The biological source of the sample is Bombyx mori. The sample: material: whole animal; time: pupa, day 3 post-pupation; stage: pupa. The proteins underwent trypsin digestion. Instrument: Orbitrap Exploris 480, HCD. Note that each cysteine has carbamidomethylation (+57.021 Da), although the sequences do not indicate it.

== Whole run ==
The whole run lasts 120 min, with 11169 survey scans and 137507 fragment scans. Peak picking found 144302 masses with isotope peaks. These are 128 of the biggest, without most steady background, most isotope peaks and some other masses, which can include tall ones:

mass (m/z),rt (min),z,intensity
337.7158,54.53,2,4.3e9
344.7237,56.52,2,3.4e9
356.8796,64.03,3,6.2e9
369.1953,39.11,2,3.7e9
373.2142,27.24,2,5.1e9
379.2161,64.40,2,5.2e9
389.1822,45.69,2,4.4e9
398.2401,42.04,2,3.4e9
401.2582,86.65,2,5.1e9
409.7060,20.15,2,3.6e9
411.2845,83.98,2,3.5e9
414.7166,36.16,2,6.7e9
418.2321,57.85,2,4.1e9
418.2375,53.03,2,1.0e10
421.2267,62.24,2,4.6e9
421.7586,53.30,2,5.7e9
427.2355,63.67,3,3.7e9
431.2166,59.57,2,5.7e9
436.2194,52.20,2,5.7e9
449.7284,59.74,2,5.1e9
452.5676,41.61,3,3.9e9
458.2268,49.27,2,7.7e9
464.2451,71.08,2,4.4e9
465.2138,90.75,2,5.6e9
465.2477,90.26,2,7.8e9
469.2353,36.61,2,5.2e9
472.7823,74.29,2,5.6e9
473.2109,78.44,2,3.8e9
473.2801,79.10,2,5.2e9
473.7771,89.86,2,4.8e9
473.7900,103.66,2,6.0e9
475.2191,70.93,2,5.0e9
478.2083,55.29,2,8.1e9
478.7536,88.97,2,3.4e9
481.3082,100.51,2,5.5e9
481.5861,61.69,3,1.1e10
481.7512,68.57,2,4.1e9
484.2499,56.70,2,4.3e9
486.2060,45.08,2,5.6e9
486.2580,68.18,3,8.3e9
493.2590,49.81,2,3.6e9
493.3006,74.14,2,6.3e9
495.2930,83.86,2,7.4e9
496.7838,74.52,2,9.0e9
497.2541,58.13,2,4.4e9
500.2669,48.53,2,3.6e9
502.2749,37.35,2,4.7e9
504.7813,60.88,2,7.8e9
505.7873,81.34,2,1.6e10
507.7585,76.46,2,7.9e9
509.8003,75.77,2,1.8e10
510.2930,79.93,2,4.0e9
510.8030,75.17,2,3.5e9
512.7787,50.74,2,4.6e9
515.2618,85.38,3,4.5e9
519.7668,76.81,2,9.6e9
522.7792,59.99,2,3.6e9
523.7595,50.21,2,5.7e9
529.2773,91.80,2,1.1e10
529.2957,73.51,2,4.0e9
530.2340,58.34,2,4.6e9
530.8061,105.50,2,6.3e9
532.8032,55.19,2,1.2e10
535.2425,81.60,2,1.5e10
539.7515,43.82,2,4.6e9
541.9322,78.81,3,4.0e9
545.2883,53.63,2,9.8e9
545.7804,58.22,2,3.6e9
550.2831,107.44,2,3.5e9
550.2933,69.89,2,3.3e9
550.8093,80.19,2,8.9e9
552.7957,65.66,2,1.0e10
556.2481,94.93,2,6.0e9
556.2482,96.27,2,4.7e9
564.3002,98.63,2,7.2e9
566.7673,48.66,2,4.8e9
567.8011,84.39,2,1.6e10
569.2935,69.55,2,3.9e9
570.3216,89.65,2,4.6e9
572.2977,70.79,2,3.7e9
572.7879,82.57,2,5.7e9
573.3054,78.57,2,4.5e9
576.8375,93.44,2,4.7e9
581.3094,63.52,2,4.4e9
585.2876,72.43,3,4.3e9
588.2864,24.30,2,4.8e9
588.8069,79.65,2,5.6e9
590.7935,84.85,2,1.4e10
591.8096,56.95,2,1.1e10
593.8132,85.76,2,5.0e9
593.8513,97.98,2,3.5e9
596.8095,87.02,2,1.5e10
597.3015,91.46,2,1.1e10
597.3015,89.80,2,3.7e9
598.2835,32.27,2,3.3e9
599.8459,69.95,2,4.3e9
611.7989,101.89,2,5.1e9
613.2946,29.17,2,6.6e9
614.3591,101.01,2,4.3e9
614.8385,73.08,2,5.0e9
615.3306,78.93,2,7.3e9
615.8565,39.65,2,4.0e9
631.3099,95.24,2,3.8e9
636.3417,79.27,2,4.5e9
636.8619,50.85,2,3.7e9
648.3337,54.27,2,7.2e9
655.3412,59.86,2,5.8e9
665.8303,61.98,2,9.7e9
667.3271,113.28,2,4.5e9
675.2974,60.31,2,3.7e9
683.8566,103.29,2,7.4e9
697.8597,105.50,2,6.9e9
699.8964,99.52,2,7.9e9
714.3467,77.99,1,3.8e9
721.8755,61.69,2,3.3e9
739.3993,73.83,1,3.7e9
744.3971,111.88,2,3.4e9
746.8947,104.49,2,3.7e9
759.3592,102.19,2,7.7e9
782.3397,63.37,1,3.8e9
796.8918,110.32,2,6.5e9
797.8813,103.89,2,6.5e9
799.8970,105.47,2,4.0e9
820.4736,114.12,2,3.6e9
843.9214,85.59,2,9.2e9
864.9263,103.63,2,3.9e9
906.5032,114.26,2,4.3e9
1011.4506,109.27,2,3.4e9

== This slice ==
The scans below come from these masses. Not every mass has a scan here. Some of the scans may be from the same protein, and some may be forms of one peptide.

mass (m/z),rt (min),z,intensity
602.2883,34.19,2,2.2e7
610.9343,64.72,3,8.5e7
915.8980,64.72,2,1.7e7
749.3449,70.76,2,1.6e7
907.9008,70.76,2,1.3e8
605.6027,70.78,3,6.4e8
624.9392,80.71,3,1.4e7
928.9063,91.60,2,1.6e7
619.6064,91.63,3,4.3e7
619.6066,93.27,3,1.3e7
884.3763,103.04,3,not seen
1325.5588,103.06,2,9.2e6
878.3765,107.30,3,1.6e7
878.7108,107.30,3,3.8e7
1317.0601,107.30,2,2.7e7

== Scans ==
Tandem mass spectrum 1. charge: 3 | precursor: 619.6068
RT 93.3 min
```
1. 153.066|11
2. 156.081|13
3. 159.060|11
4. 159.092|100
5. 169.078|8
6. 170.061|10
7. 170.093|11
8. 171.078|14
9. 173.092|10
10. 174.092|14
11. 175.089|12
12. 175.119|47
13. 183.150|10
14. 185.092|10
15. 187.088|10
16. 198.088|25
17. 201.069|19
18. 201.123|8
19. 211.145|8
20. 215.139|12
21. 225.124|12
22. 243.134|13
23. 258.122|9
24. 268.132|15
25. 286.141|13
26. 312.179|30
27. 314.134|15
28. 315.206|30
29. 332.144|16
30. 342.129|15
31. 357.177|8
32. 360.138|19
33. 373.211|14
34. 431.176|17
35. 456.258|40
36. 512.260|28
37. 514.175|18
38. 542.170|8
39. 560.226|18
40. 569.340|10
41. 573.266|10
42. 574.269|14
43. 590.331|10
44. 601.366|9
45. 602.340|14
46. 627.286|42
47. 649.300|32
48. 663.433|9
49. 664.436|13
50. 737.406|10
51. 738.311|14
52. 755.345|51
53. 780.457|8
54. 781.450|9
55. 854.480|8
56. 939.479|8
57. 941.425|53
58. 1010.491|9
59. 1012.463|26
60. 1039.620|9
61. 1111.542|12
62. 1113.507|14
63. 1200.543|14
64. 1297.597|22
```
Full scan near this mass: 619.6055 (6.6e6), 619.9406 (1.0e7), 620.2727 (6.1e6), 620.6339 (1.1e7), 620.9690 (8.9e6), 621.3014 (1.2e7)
Possible identities:
  (+26)-M(ox)WAEPSTAWQDAEHR, 70%
  (+26)-MW(ox)AEPSTAWQDAEHR, 15%
The peaks do not settle the modification site.
From: Chitooligosaccharidolytic beta-N-acetylglucosaminidase (P49010)
Peaks accounted for, assuming the first: 175.12 = y1+; 312.18 = y2+; 512.26 = y4+; 627.29 = y5+; 755.35 = y6+; 941.43 = y7+; 1012.46 = y8+; 1113.51 = y9+; 1200.54 = y10+; 1297.60 = y11+; 649.30 = y11++; 360.14 = b2+; 431.18 = b3+; 342.13 = b2-H2O+; 332.14 = a2+; 173.09 = internal TA; 185.09 = internal PS; 258.12 = internal WA; 268.13 = internal PST-H2O; 286.14 = internal PST; 314.13 = internal EPS; 357.18 = internal PSTA; 159.09 = immonium W

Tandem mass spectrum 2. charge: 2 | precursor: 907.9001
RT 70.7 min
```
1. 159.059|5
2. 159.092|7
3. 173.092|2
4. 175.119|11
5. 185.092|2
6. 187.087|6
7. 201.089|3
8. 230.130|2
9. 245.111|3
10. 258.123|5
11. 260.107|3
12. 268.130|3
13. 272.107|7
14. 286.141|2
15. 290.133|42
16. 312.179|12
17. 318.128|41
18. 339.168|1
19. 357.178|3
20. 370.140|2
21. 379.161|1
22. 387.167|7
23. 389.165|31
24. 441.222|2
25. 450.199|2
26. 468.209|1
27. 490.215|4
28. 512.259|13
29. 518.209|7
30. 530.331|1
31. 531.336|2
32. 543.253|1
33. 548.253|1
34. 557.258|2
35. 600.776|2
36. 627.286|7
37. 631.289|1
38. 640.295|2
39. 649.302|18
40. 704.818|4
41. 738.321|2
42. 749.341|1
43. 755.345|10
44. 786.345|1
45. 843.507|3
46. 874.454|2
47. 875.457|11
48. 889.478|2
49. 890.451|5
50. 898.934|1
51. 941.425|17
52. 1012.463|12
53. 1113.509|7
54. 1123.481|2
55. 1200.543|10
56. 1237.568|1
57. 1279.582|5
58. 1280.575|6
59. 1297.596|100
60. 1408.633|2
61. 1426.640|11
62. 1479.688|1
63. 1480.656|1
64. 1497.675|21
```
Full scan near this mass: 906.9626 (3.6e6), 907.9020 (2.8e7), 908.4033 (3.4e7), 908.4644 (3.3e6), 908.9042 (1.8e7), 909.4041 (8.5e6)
Possible identities:
  MWAEPSTAWQDAEHR, 99%
From: Chitooligosaccharidolytic beta-N-acetylglucosaminidase (P49010)
Peaks accounted for: 175.12 = y1+; 312.18 = y2+; 441.22 = y3+; 512.26 = y4+; 627.29 = y5+; 755.35 = y6+; 941.43 = y7+; 1012.46 = y8+; 1113.51 = y9+; 557.26 = y9++; 1200.54 = y10+; 600.78 = y10++; 1297.60 = y11+; 649.30 = y11++; 1426.64 = y12+; 1497.68 = y13+; 749.34 = y13++; 318.13 = b2+; 389.17 = b3+; 518.21 = b4+; 738.32 = y6-NH3+; 548.25 = y9-H2O++; 1279.58 = y11-H2O+; 1280.58 = y11-NH3+; 640.30 = y11-H2O++; 1408.63 = y12-H2O+; 704.82 = y12-H2O++; 1480.66 = y13-NH3+; 290.13 = a2+; 490.22 = a4+; 173.09 = internal TA; 185.09 = internal PS; 201.09 = internal AE; 230.13 = internal WA-CO; 258.12 = internal WA; 268.13 = internal PST-H2O; 286.14 = internal PST; 357.18 = internal PSTA; 387.17 = internal WAE; 159.09 = immonium W

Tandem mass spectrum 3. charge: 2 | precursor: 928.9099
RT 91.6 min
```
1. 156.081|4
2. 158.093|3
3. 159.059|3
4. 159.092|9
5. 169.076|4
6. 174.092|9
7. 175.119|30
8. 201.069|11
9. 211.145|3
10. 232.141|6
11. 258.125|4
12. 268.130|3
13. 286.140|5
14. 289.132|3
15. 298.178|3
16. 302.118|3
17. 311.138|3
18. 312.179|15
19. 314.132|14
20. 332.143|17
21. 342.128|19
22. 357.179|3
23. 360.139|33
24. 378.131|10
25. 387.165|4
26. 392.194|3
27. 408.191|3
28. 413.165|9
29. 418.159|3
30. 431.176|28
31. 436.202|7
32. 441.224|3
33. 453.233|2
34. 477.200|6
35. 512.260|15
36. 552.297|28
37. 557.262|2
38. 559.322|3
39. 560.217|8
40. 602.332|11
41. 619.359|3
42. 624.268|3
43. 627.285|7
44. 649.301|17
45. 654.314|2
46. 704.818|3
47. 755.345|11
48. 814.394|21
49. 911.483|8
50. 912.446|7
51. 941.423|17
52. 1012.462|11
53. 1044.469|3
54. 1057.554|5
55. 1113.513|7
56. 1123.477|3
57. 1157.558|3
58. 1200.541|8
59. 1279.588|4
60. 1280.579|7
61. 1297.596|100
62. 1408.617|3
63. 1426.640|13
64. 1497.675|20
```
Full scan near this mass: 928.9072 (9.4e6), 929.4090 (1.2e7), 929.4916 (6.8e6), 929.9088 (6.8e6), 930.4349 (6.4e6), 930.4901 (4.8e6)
Compared with scan 2, the neutral mass is about 42.02 Da heavier. The peaks in common include that scan's y8+, y9+, y9++, y10+, y11+, y11++, y12+ and y13+. Shifted by that mass: scan 2's b2+ to 360.14, b3+ to 431.18, b4+ to 560.22.
Possible identities:
  (+26)-M(ox)WAEPSTAWQDAEHR, 65%
  (+26)-MW(ox)AEPSTAWQDAEHR, 20%
The peaks do not settle the modification site.
From: Chitooligosaccharidolytic beta-N-acetylglucosaminidase (P49010)
Peaks accounted for, assuming the first: 175.12 = y1+; 312.18 = y2+; 441.22 = y3+; 512.26 = y4+; 627.29 = y5+; 755.35 = y6+; 941.42 = y7+; 1012.46 = y8+; 1113.51 = y9+; 557.26 = y9++; 1200.54 = y10+; 1297.60 = y11+; 649.30 = y11++; 1426.64 = y12+; 1497.68 = y13+; 360.14 = b2+; 431.18 = b3+; 560.22 = b4+; 158.09 = y1-NH3+; 1279.59 = y11-H2O+; 1280.58 = y11-NH3+; 1408.62 = y12-H2O+; 704.82 = y12-H2O++; 342.13 = b2-H2O+; 413.17 = b3-H2O+; 332.14 = a2+; 258.13 = internal WA; 268.13 = internal PST-H2O; 286.14 = internal PST; 357.18 = internal PSTA; 387.17 = internal WAE; 159.09 = immonium W

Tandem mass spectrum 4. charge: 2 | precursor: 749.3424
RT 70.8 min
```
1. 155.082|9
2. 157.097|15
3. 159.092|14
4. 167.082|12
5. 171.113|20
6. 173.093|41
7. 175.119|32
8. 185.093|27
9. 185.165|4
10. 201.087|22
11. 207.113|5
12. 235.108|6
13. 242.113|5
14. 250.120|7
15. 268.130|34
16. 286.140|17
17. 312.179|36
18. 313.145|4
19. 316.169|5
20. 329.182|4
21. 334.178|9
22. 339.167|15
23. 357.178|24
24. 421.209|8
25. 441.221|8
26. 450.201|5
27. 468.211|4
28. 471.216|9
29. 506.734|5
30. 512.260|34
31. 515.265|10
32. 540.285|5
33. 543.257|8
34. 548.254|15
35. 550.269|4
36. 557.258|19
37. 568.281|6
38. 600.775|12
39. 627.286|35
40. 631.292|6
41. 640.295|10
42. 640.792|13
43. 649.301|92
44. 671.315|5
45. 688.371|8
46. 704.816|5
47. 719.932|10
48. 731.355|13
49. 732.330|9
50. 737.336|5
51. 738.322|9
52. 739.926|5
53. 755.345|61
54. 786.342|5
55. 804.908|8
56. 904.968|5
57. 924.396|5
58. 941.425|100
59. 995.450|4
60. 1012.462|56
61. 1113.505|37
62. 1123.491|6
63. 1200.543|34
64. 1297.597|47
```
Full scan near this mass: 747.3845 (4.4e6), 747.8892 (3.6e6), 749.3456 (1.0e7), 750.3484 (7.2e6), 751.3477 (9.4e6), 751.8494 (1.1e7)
Relative to scan 2, this peptide measures about 317.12 Da lighter. The two peak together, so the shorter may have broken off the longer in the ion source. Recurring here: that scan's y6+, y7+, y8+, y9+, y10+, y10++, y11+ and y11++. Moved by the same mass: scan 2's b4+ to 201.09 (b2+ here).
Possible identities:
  AEPSTAWQDAEHR, 99%
From: Chitooligosaccharidolytic beta-N-acetylglucosaminidase (P49010)
Peaks accounted for: 175.12 = y1+; 312.18 = y2+; 441.22 = y3+; 512.26 = y4+; 627.29 = y5+; 755.35 = y6+; 941.43 = y7+; 471.22 = y7++; 1012.46 = y8+; 506.73 = y8++; 1113.51 = y9+; 1200.54 = y10+; 600.78 = y10++; 1297.60 = y11+; 649.30 = y11++; 201.09 = b2+; 557.26 = b6+; 737.34 = y6-H2O+; 738.32 = y6-NH3+; 924.40 = y7-NH3+; 548.25 = y9-H2O++; 640.30 = y11-H2O++; 640.79 = y11-NH3++; 704.82 = y12-H2O++; 468.21 = b5-H2O+; 173.09 = a2+; 157.10 = internal PS-CO; 167.08 = internal PS-H2O; 185.09 = internal PS; 268.13 = internal PST-H2O; 286.14 = internal PST; 357.18 = internal PSTA; 543.26 = internal PSTAW; 671.32 = internal PSTAWQ; 159.09 = immonium W

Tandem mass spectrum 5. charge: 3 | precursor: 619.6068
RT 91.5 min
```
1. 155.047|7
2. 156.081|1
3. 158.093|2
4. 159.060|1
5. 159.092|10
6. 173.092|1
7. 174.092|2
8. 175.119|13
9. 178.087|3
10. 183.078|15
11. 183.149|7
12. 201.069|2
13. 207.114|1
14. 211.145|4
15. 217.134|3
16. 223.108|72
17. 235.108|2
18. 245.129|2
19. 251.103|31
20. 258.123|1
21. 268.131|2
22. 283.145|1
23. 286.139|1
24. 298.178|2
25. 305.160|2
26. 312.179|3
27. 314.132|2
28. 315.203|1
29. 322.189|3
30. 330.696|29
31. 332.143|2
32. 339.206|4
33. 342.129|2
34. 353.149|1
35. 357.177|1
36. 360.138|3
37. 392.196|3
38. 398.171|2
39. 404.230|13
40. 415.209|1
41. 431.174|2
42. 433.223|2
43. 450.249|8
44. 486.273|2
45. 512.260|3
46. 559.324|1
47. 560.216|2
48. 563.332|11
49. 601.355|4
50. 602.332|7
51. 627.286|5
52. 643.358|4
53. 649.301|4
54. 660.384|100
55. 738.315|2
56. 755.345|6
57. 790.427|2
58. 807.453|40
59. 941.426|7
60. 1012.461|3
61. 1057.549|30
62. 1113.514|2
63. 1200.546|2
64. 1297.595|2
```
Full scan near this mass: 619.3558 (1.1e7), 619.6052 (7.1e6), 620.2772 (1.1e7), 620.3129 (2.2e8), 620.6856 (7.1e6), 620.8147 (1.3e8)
Possible identities:
  (+26)-M(ox)WAEPSTAWQDAEHR, 35%
  (+26)-MW(ox)AEPSTAWQDAEHR, 5%
The peaks do not settle the modification site.
From: Chitooligosaccharidolytic beta-N-acetylglucosaminidase (P49010), if the peptide is right
Peaks accounted for, assuming the first: 175.12 = y1+; 312.18 = y2+; 512.26 = y4+; 627.29 = y5+; 755.35 = y6+; 941.43 = y7+; 1012.46 = y8+; 1113.51 = y9+; 1200.55 = y10+; 1297.60 = y11+; 649.30 = y11++; 360.14 = b2+; 431.17 = b3+; 560.22 = b4+; 158.09 = y1-NH3+; 738.32 = y6-NH3+; 342.13 = b2-H2O+; 332.14 = a2+; 159.09 = immonium W

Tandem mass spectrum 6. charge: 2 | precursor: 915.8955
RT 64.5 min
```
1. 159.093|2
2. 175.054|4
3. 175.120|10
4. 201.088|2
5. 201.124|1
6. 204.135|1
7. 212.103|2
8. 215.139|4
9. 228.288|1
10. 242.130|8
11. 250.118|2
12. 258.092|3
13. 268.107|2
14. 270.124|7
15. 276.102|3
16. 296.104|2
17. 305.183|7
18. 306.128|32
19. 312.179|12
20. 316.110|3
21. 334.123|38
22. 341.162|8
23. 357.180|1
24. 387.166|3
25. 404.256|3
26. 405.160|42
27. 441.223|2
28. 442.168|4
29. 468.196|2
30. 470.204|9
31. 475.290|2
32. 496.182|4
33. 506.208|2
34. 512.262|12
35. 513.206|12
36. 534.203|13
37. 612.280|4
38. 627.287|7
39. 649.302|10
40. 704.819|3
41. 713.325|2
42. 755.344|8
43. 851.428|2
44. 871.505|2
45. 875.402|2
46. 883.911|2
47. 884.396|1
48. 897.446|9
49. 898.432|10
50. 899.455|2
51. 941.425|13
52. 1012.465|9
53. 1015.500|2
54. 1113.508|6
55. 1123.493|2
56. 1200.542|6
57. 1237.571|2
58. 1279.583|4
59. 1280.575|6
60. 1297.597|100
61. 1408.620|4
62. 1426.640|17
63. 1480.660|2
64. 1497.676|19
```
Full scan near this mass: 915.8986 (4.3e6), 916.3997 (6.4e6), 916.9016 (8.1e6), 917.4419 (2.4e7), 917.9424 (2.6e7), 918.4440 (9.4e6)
Relative to scan 2, this peptide measures about 15.99 Da heavier. Recurring here: that scan's y7+, y8+, y9+, y10+, y11+, y11++, y12+ and y13+. Shifted by that mass: scan 2's b2+ to 334.12, b3+ to 405.16, b4+ to 534.20.
Possible identities:
  M(ox)WAEPSTAWQDAEHR, 99%
From: Chitooligosaccharidolytic beta-N-acetylglucosaminidase (P49010)
Peaks accounted for: 175.12 = y1+; 312.18 = y2+; 441.22 = y3+; 512.26 = y4+; 627.29 = y5+; 755.34 = y6+; 941.43 = y7+; 1012.47 = y8+; 1113.51 = y9+; 1200.54 = y10+; 1297.60 = y11+; 649.30 = y11++; 1426.64 = y12+; 1497.68 = y13+; 334.12 = b2+; 405.16 = b3+; 534.20 = b4+; 1279.58 = y11-H2O+; 1280.58 = y11-NH3+; 1408.62 = y12-H2O+; 704.82 = y12-H2O++; 1480.66 = y13-NH3+; 270.12 = b2-CH4SO+; 316.11 = b2-H2O+; 341.16 = b3-CH4SO+; 470.20 = b4-CH4SO+; 306.13 = a2+; 506.21 = a4+; 201.09 = internal AE; 357.18 = internal PSTA; 387.17 = internal WAE; 159.09 = immonium W

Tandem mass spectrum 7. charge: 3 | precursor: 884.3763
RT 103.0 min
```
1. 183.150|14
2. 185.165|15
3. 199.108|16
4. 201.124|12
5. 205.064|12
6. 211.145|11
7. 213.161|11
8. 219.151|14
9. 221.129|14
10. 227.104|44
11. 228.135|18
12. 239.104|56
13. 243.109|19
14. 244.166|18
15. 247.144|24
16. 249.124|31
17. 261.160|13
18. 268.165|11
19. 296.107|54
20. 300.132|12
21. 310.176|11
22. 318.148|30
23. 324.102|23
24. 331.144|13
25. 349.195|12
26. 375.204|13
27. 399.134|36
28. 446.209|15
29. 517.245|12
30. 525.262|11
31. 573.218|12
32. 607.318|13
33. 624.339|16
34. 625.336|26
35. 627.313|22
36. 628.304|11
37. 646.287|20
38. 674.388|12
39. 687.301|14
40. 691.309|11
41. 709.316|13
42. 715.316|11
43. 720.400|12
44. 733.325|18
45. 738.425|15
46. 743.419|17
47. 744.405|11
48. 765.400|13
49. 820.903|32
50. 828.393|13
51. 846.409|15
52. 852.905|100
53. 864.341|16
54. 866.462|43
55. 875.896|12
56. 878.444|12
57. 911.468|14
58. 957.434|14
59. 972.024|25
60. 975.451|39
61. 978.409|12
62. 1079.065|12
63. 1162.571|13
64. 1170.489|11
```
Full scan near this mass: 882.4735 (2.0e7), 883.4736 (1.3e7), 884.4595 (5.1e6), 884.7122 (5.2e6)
Possible identities:
  M(ox)GIQAESLEPEWCYQNQGLCYG isolated at M+2, 85%
From: Chitooligosaccharidolytic beta-N-acetylglucosaminidase (P49010)
Peaks accounted for: 239.10 = y2+; 399.13 = y3+; 205.06 = b2+; 318.15 = b3+; 446.21 = b4+; 517.25 = b5+; 646.29 = b6+; 733.33 = b7+; 846.41 = b8+; 975.45 = b9+; 300.13 = b3-H2O+; 715.32 = b7-H2O+; 828.39 = b8-H2O+; 957.43 = b9-H2O+; 331.14 = internal GLC; 573.22 = internal PEWC; 864.34 = internal PEWCYQ

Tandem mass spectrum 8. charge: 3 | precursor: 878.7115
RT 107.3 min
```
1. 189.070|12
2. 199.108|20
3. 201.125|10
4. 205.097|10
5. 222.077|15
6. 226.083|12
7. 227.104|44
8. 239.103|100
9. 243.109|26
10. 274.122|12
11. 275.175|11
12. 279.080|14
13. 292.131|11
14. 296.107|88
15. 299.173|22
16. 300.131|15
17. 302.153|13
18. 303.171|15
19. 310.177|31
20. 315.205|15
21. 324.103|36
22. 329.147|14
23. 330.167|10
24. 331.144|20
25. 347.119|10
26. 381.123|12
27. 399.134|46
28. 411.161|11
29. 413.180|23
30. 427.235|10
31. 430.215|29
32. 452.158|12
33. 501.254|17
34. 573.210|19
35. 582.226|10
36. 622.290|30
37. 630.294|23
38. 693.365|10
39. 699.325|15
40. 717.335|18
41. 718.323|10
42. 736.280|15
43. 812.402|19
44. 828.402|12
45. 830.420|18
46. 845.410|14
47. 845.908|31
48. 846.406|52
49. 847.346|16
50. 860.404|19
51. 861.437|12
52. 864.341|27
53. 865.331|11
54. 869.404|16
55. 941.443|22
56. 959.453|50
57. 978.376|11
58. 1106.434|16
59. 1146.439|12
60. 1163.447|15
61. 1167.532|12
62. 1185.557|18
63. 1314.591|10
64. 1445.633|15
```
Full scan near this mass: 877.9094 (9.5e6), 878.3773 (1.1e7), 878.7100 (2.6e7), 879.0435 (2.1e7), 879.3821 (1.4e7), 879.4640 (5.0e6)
Possible identities:
  MGIQAESLEPEWCYQNQGLCYG isolated at M+1, 95%
From: Chitooligosaccharidolytic beta-N-acetylglucosaminidase (P49010)
Peaks accounted for: 239.10 = y2+; 399.13 = y3+; 189.07 = b2+; 302.15 = b3+; 430.22 = b4+; 501.25 = b5+; 630.29 = b6+; 717.34 = b7+; 830.42 = b8+; 959.45 = b9+; 1185.56 = b11+; 381.12 = y3-H2O+; 413.18 = b4-NH3+; 699.33 = b7-H2O+; 812.40 = b8-H2O+; 941.44 = b9-H2O+; 1167.53 = b11-H2O+; 299.17 = internal GIQ; 300.13 = internal NQG; 329.15 = internal QAE; 330.17 = internal ESL; 331.14 = internal GLC; 452.16 = internal CYQ; 736.28 = internal PEWCY; 864.34 = internal PEWCYQ

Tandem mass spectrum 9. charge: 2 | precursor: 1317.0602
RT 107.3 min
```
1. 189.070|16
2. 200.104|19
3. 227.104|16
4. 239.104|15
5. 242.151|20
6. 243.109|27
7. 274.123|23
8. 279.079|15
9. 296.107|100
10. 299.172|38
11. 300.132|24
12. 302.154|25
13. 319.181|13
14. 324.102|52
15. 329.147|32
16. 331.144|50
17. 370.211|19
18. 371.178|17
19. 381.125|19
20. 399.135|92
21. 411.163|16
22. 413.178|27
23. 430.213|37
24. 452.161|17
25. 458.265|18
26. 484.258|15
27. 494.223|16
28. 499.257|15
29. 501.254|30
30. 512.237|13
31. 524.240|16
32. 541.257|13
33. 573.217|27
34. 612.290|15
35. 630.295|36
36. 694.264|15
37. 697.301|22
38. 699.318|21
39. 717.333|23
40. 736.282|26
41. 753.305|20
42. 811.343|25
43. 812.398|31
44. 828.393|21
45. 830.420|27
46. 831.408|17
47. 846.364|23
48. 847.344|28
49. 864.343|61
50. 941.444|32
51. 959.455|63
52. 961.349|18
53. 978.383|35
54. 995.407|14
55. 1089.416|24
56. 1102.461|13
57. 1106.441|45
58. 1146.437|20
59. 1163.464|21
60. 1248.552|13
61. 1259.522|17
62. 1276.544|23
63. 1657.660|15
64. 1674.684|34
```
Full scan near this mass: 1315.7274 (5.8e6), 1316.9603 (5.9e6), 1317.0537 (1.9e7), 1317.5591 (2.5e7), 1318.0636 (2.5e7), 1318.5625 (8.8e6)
Possible identities:
  MGIQAESLEPEWCYQNQGLCYG, 99%
From: Chitooligosaccharidolytic beta-N-acetylglucosaminidase (P49010)
Peaks accounted for: 239.10 = y2+; 399.14 = y3+; 697.30 = y6+; 811.34 = y7+; 1102.46 = y9+; 1674.68 = y13+; 189.07 = b2+; 302.15 = b3+; 430.21 = b4+; 501.25 = b5+; 630.30 = b6+; 717.33 = b7+; 959.46 = b9+; 381.13 = y3-H2O+; 1657.66 = y13-NH3+; 612.29 = b6-H2O+; 699.32 = b7-H2O+; 812.40 = b8-H2O+; 941.44 = b9-H2O+; 299.17 = internal GIQ; 300.13 = internal NQG; 329.15 = internal QAE; 331.14 = internal GLC; 370.21 = internal GIQA; 452.16 = internal CYQ; 573.22 = internal PEWC; 736.28 = internal PEWCY; 864.34 = internal PEWCYQ

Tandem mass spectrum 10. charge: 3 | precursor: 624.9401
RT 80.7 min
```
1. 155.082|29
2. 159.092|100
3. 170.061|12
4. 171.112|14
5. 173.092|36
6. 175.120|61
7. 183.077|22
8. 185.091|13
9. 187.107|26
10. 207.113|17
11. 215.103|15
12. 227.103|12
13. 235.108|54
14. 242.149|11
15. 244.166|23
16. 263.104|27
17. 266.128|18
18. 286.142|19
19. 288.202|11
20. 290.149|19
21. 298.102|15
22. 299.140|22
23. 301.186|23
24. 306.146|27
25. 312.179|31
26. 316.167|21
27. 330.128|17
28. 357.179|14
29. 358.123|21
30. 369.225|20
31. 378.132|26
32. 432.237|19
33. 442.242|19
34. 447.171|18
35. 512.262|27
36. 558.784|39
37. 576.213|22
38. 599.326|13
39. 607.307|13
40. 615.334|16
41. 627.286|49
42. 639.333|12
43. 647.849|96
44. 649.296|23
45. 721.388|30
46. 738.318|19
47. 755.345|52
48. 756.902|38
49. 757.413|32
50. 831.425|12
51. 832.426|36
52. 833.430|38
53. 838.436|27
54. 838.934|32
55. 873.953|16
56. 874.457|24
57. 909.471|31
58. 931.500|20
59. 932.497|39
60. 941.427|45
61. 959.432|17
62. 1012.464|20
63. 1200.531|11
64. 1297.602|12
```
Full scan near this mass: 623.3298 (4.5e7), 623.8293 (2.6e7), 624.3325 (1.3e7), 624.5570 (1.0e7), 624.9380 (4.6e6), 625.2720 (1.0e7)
Against scan 6, the neutral mass is about 42.02 Da heavier. The peaks in common include that scan's y2+, y4+, y5+, y6+, y7+, y8+, y11+ and y11++. Shifted by that mass: scan 6's b3+ to 447.17, b4+ to 576.21.
Possible identities:
  (ac)-M(ox)WAEPSTAWQDAEHR, 70%
  (ac)-MW(ox)AEPSTAWQDAEHR, 15%
The peaks do not settle the modification site.
From: Chitooligosaccharidolytic beta-N-acetylglucosaminidase (P49010)
Peaks accounted for, assuming the first: 175.12 = y1+; 312.18 = y2+; 512.26 = y4+; 627.29 = y5+; 755.35 = y6+; 941.43 = y7+; 1012.46 = y8+; 1297.60 = y11+; 649.30 = y11++; 447.17 = b3+; 576.21 = b4+; 738.32 = y6-NH3+; 358.12 = b2-H2O+; 286.14 = internal PST; 357.18 = internal PSTA; 159.09 = immonium W

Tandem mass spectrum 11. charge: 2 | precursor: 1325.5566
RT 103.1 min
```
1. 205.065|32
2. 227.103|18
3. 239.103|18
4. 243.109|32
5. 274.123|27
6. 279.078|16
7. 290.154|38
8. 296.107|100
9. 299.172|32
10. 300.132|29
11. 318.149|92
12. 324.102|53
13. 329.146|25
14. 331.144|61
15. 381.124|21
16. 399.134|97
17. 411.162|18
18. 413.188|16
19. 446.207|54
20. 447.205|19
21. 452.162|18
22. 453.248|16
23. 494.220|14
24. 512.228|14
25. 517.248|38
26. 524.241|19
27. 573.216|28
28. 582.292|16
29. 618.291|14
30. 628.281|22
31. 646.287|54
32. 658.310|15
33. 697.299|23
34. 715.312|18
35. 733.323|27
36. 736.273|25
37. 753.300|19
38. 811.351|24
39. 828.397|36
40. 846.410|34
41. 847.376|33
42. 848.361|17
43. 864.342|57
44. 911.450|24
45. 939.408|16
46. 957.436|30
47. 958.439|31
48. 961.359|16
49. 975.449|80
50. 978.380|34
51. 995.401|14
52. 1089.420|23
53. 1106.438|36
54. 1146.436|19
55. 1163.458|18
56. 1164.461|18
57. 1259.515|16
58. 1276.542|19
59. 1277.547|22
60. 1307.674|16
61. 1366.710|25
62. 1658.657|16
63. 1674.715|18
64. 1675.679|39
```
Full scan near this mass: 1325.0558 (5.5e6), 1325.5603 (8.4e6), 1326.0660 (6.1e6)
Possible identities:
  M(ox)GIQAESLEPEWCYQNQGLCYG isolated at M+1, 75%
  M(ox)GIQAESLEPEWCYQ(deam)NQGLCYG, 15%
  M(ox)GIQAESLEPEWCYQN(deam)QGLCYG, 5%
The 1 Da shift has two readings: isotope or deamidation.
From: Chitooligosaccharidolytic beta-N-acetylglucosaminidase (P49010)
Peaks accounted for, assuming the first: 239.10 = y2+; 399.13 = y3+; 697.30 = y6+; 811.35 = y7+; 939.41 = y8+; 205.07 = b2+; 318.15 = b3+; 446.21 = b4+; 517.25 = b5+; 646.29 = b6+; 733.32 = b7+; 846.41 = b8+; 975.45 = b9+; 381.12 = y3-H2O+; 453.25 = b5-CH4SO+; 582.29 = b6-CH4SO+; 628.28 = b6-H2O+; 715.31 = b7-H2O+; 828.40 = b8-H2O+; 911.45 = b9-CH4SO+; 957.44 = b9-H2O+; 290.15 = a3+; 618.29 = a6+; 299.17 = internal GIQ; 300.13 = internal NQG; 329.15 = internal QAE; 331.14 = internal GLC; 452.16 = internal CYQ; 573.22 = internal PEWC; 864.34 = internal PEWCYQ; 958.44 = b9-H2O+ iso1

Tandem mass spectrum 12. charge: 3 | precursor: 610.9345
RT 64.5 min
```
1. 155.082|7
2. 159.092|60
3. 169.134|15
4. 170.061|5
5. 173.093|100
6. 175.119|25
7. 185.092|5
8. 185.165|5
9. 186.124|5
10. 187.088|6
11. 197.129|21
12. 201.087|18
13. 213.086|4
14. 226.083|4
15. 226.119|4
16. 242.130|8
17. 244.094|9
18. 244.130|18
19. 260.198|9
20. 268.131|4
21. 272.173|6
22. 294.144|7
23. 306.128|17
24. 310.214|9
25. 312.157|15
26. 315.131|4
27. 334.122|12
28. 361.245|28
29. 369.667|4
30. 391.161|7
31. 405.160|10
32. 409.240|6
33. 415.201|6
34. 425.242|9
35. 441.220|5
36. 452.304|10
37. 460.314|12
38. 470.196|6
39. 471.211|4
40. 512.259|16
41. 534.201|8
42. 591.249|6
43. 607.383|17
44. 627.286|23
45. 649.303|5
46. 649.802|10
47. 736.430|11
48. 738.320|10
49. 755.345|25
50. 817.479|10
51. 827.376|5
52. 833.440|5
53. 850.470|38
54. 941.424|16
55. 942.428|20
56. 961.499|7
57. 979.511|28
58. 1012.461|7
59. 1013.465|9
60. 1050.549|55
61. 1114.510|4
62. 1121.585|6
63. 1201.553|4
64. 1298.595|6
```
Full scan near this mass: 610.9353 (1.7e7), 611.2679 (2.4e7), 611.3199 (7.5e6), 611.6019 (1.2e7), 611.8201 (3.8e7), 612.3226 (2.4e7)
Same neutral mass as scan 6, in a different charge state and at about the same time. The peaks in common include that scan's y1+, y3+, y4+, y5+, y6+, y7+, y8+ and y11++.
Possible identities:
  M(ox)WAEPSTAWQDAEHR, 99%
From: Chitooligosaccharidolytic beta-N-acetylglucosaminidase (P49010)
Peaks accounted for: 175.12 = y1+; 441.22 = y3+; 512.26 = y4+; 627.29 = y5+; 755.35 = y6+; 941.42 = y7+; 471.21 = y7++; 1012.46 = y8+; 649.30 = y11++; 334.12 = b2+; 405.16 = b3+; 534.20 = b4+; 738.32 = y6-NH3+; 369.67 = y6-NH3++; 306.13 = a2+; 315.13 = internal QDA; 159.09 = immonium W; 1013.47 = y8+ iso1

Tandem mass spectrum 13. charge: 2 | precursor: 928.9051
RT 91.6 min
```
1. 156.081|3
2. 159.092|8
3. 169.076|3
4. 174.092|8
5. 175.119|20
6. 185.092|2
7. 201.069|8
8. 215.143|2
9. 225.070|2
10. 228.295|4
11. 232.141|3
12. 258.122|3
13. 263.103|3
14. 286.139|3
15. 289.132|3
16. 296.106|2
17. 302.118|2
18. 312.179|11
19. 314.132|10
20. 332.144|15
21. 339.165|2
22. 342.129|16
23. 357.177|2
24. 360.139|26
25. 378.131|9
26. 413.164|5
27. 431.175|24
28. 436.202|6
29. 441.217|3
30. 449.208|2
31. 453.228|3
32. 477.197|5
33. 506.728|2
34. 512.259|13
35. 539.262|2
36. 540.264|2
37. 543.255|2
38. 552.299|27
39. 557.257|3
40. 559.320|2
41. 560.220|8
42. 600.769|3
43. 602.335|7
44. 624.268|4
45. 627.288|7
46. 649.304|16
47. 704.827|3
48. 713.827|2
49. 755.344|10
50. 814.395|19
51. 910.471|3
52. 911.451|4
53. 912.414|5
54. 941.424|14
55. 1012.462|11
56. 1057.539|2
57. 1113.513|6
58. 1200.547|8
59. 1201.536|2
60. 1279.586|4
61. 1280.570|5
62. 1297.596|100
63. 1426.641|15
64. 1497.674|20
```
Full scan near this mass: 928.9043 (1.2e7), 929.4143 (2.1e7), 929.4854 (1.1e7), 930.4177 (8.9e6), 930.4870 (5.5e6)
Compared with scan 2, the neutral mass is about 42.01 Da heavier. The peaks in common include that scan's y9+, y9++, y10+, y10++, y11+, y11++, y12+ and y13+. Shifted by that mass: that scan's b2+ to 360.14, b3+ to 431.18, b4+ to 560.22.
Possible identities:
  (ac)-MWAEPSTAWQDAEHR, 80%
From: Chitooligosaccharidolytic beta-N-acetylglucosaminidase (P49010), if the peptide is right
Peaks accounted for: 175.12 = y1+; 312.18 = y2+; 441.22 = y3+; 512.26 = y4+; 627.29 = y5+; 755.34 = y6+; 941.42 = y7+; 1012.46 = y8+; 506.73 = y8++; 1113.51 = y9+; 557.26 = y9++; 1200.55 = y10+; 600.77 = y10++; 1297.60 = y11+; 649.30 = y11++; 1426.64 = y12+; 713.83 = y12++; 1497.67 = y13+; 360.14 = b2+; 431.18 = b3+; 560.22 = b4+; 1279.59 = y11-H2O+; 1280.57 = y11-NH3+; 704.83 = y12-H2O++; 342.13 = b2-H2O+; 413.16 = b3-H2O+; 332.14 = a2+; 185.09 = internal PS; 258.12 = internal WA; 286.14 = internal PST; 357.18 = internal PSTA; 543.26 = internal PSTAW; 159.09 = immonium W

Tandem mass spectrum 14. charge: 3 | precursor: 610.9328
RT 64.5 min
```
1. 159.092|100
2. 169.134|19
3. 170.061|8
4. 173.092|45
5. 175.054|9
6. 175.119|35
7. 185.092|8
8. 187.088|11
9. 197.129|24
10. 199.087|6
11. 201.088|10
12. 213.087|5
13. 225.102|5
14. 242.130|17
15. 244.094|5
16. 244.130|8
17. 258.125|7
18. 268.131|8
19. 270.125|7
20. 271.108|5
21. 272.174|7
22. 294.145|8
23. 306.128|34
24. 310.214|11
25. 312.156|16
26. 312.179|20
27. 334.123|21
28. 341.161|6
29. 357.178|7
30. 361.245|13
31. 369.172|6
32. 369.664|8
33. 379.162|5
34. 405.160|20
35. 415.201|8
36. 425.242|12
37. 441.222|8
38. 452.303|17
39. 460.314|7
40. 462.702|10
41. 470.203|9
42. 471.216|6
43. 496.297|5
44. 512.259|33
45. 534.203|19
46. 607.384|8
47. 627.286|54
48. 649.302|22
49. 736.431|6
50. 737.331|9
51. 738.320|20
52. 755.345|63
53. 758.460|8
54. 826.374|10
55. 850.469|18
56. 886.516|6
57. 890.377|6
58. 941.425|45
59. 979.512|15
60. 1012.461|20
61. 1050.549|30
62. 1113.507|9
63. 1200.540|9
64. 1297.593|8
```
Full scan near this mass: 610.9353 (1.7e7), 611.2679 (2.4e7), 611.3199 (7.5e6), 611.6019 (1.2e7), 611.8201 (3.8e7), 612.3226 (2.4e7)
The same neutral mass as scan 6, in a different charge state and at about the same time. Recurring here: that scan's y5+, y6+, y7+, y8+, y9+, y10+, y11+ and y11++.
Possible identities:
  M(ox)WAEPSTAWQDAEHR, 99%
From: Chitooligosaccharidolytic beta-N-acetylglucosaminidase (P49010)
Peaks accounted for: 175.12 = y1+; 312.18 = y2+; 441.22 = y3+; 512.26 = y4+; 627.29 = y5+; 755.35 = y6+; 941.43 = y7+; 471.22 = y7++; 1012.46 = y8+; 1113.51 = y9+; 1200.54 = y10+; 1297.59 = y11+; 649.30 = y11++; 334.12 = b2+; 405.16 = b3+; 534.20 = b4+; 890.38 = b8+; 737.33 = y6-H2O+; 738.32 = y6-NH3+; 369.17 = y6-H2O++; 369.66 = y6-NH3++; 462.70 = y7-NH3++; 270.13 = b2-CH4SO+; 341.16 = b3-CH4SO+; 470.20 = b4-CH4SO+; 826.37 = b8-CH4SO+; 306.13 = a2+; 173.09 = internal TA; 185.09 = internal PS; 201.09 = internal AE; 244.09 = internal QD; 258.13 = internal WA; 357.18 = internal PSTA; 159.09 = immonium W

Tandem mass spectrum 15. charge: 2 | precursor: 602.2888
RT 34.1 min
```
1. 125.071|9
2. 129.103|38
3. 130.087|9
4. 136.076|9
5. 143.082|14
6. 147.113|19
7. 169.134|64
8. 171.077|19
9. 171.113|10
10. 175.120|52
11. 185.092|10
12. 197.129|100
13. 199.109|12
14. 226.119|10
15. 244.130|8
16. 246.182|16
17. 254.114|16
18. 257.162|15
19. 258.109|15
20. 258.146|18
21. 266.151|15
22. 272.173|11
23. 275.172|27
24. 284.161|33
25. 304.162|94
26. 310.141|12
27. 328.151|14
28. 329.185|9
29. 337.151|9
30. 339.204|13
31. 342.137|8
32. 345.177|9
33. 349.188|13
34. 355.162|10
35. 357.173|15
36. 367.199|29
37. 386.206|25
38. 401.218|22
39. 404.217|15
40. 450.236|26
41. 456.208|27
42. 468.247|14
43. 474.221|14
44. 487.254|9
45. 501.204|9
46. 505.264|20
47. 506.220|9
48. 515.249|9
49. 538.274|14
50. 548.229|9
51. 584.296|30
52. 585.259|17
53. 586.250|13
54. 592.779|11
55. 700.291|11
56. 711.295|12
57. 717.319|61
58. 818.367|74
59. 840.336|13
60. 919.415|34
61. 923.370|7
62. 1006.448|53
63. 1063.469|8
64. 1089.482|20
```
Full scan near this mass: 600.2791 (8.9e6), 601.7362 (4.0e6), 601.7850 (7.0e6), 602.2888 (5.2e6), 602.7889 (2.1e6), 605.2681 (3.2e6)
Possible identities: unknown

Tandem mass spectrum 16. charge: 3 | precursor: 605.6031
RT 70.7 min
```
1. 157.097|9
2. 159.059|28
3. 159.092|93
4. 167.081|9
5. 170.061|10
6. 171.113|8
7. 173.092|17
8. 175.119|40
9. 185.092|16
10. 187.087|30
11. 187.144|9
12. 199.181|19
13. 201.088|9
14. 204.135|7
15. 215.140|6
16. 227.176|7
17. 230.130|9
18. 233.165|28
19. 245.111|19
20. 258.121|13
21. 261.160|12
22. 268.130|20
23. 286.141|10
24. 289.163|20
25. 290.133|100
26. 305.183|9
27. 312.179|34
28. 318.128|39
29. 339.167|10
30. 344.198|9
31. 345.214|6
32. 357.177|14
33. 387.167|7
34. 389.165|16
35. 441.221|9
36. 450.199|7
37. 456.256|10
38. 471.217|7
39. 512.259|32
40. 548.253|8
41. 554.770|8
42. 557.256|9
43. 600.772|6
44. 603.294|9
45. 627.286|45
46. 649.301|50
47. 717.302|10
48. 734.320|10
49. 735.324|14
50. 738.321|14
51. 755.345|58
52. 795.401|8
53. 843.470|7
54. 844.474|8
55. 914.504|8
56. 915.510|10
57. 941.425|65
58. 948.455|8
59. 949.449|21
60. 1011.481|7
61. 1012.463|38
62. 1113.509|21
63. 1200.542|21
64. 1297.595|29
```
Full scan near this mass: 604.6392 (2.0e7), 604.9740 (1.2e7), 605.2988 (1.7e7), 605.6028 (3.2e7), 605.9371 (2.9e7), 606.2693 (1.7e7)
The same neutral mass as scan 2, in a different charge state and at about the same time. Recurring here: that scan's y7+, y8+, y9+, y9++, y10+, y10++, y11+ and y11++.
Possible identities:
  MWAEPSTAWQDAEHR, 99%
From: Chitooligosaccharidolytic beta-N-acetylglucosaminidase (P49010)
Peaks accounted for: 175.12 = y1+; 312.18 = y2+; 441.22 = y3+; 512.26 = y4+; 627.29 = y5+; 755.35 = y6+; 941.43 = y7+; 471.22 = y7++; 1012.46 = y8+; 1113.51 = y9+; 557.26 = y9++; 1200.54 = y10+; 600.77 = y10++; 1297.60 = y11+; 649.30 = y11++; 318.13 = b2+; 389.17 = b3+; 738.32 = y6-NH3+; 548.25 = y9-H2O++; 290.13 = a2+; 157.10 = internal PS-CO; 167.08 = internal PS-H2O; 173.09 = internal TA; 185.09 = internal PS; 201.09 = internal AE; 268.13 = internal PST-H2O; 286.14 = internal PST; 357.18 = internal PSTA; 387.17 = internal WAE; 159.09 = immonium W

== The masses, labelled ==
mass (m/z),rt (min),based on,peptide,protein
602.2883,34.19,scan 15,no label,-
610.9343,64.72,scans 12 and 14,M(ox)WAEPSTAWQDAEHR,Chitooligosaccharidolytic beta-N-acetylglucosaminidase (P49010)
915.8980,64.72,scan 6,M(ox)WAEPSTAWQDAEHR,Chitooligosaccharidolytic beta-N-acetylglucosaminidase (P49010)
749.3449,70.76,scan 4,AEPSTAWQDAEHR,Chitooligosaccharidolytic beta-N-acetylglucosaminidase (P49010)
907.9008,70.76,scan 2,MWAEPSTAWQDAEHR,Chitooligosaccharidolytic beta-N-acetylglucosaminidase (P49010)
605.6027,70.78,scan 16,MWAEPSTAWQDAEHR,Chitooligosaccharidolytic beta-N-acetylglucosaminidase (P49010)
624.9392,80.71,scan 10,(ac)-M(ox)WAEPSTAWQDAEHR (site uncertain),Chitooligosaccharidolytic beta-N-acetylglucosaminidase (P49010)
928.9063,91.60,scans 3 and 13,(ac)-MWAEPSTAWQDAEHR (uncertain),"Chitooligosaccharidolytic beta-N-acetylglucosaminidase (P49010), if the peptide is right"
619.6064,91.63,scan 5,(+26)-M(ox)WAEPSTAWQDAEHR (only a guess),"Chitooligosaccharidolytic beta-N-acetylglucosaminidase (P49010), if the peptide is right"
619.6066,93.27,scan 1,(+26)-M(ox)WAEPSTAWQDAEHR (site uncertain),Chitooligosaccharidolytic beta-N-acetylglucosaminidase (P49010)
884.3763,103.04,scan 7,M(ox)GIQAESLEPEWCYQNQGLCYG isolated at M+2,Chitooligosaccharidolytic beta-N-acetylglucosaminidase (P49010)
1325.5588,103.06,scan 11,M(ox)GIQAESLEPEWCYQNQGLCYG isolated at M+1 (uncertain),Chitooligosaccharidolytic beta-N-acetylglucosaminidase (P49010)
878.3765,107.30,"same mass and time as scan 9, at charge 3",MGIQAESLEPEWCYQNQGLCYG,Chitooligosaccharidolytic beta-N-acetylglucosaminidase (P49010)
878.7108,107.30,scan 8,MGIQAESLEPEWCYQNQGLCYG isolated at M+1,Chitooligosaccharidolytic beta-N-acetylglucosaminidase (P49010)
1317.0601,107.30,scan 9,MGIQAESLEPEWCYQNQGLCYG,Chitooligosaccharidolytic beta-N-acetylglucosaminidase (P49010)

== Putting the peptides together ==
- Scans 1, 2, 3, 4, 6, 7, 8, 9, 10, 11, 12, 14 and 16: 3 peptides of Chitooligosaccharidolytic beta-N-acetylglucosaminidase (P49010). These scans cover residues 550-564 and 575-596 of its 596 residues. Scans 5 and 13 may belong here too.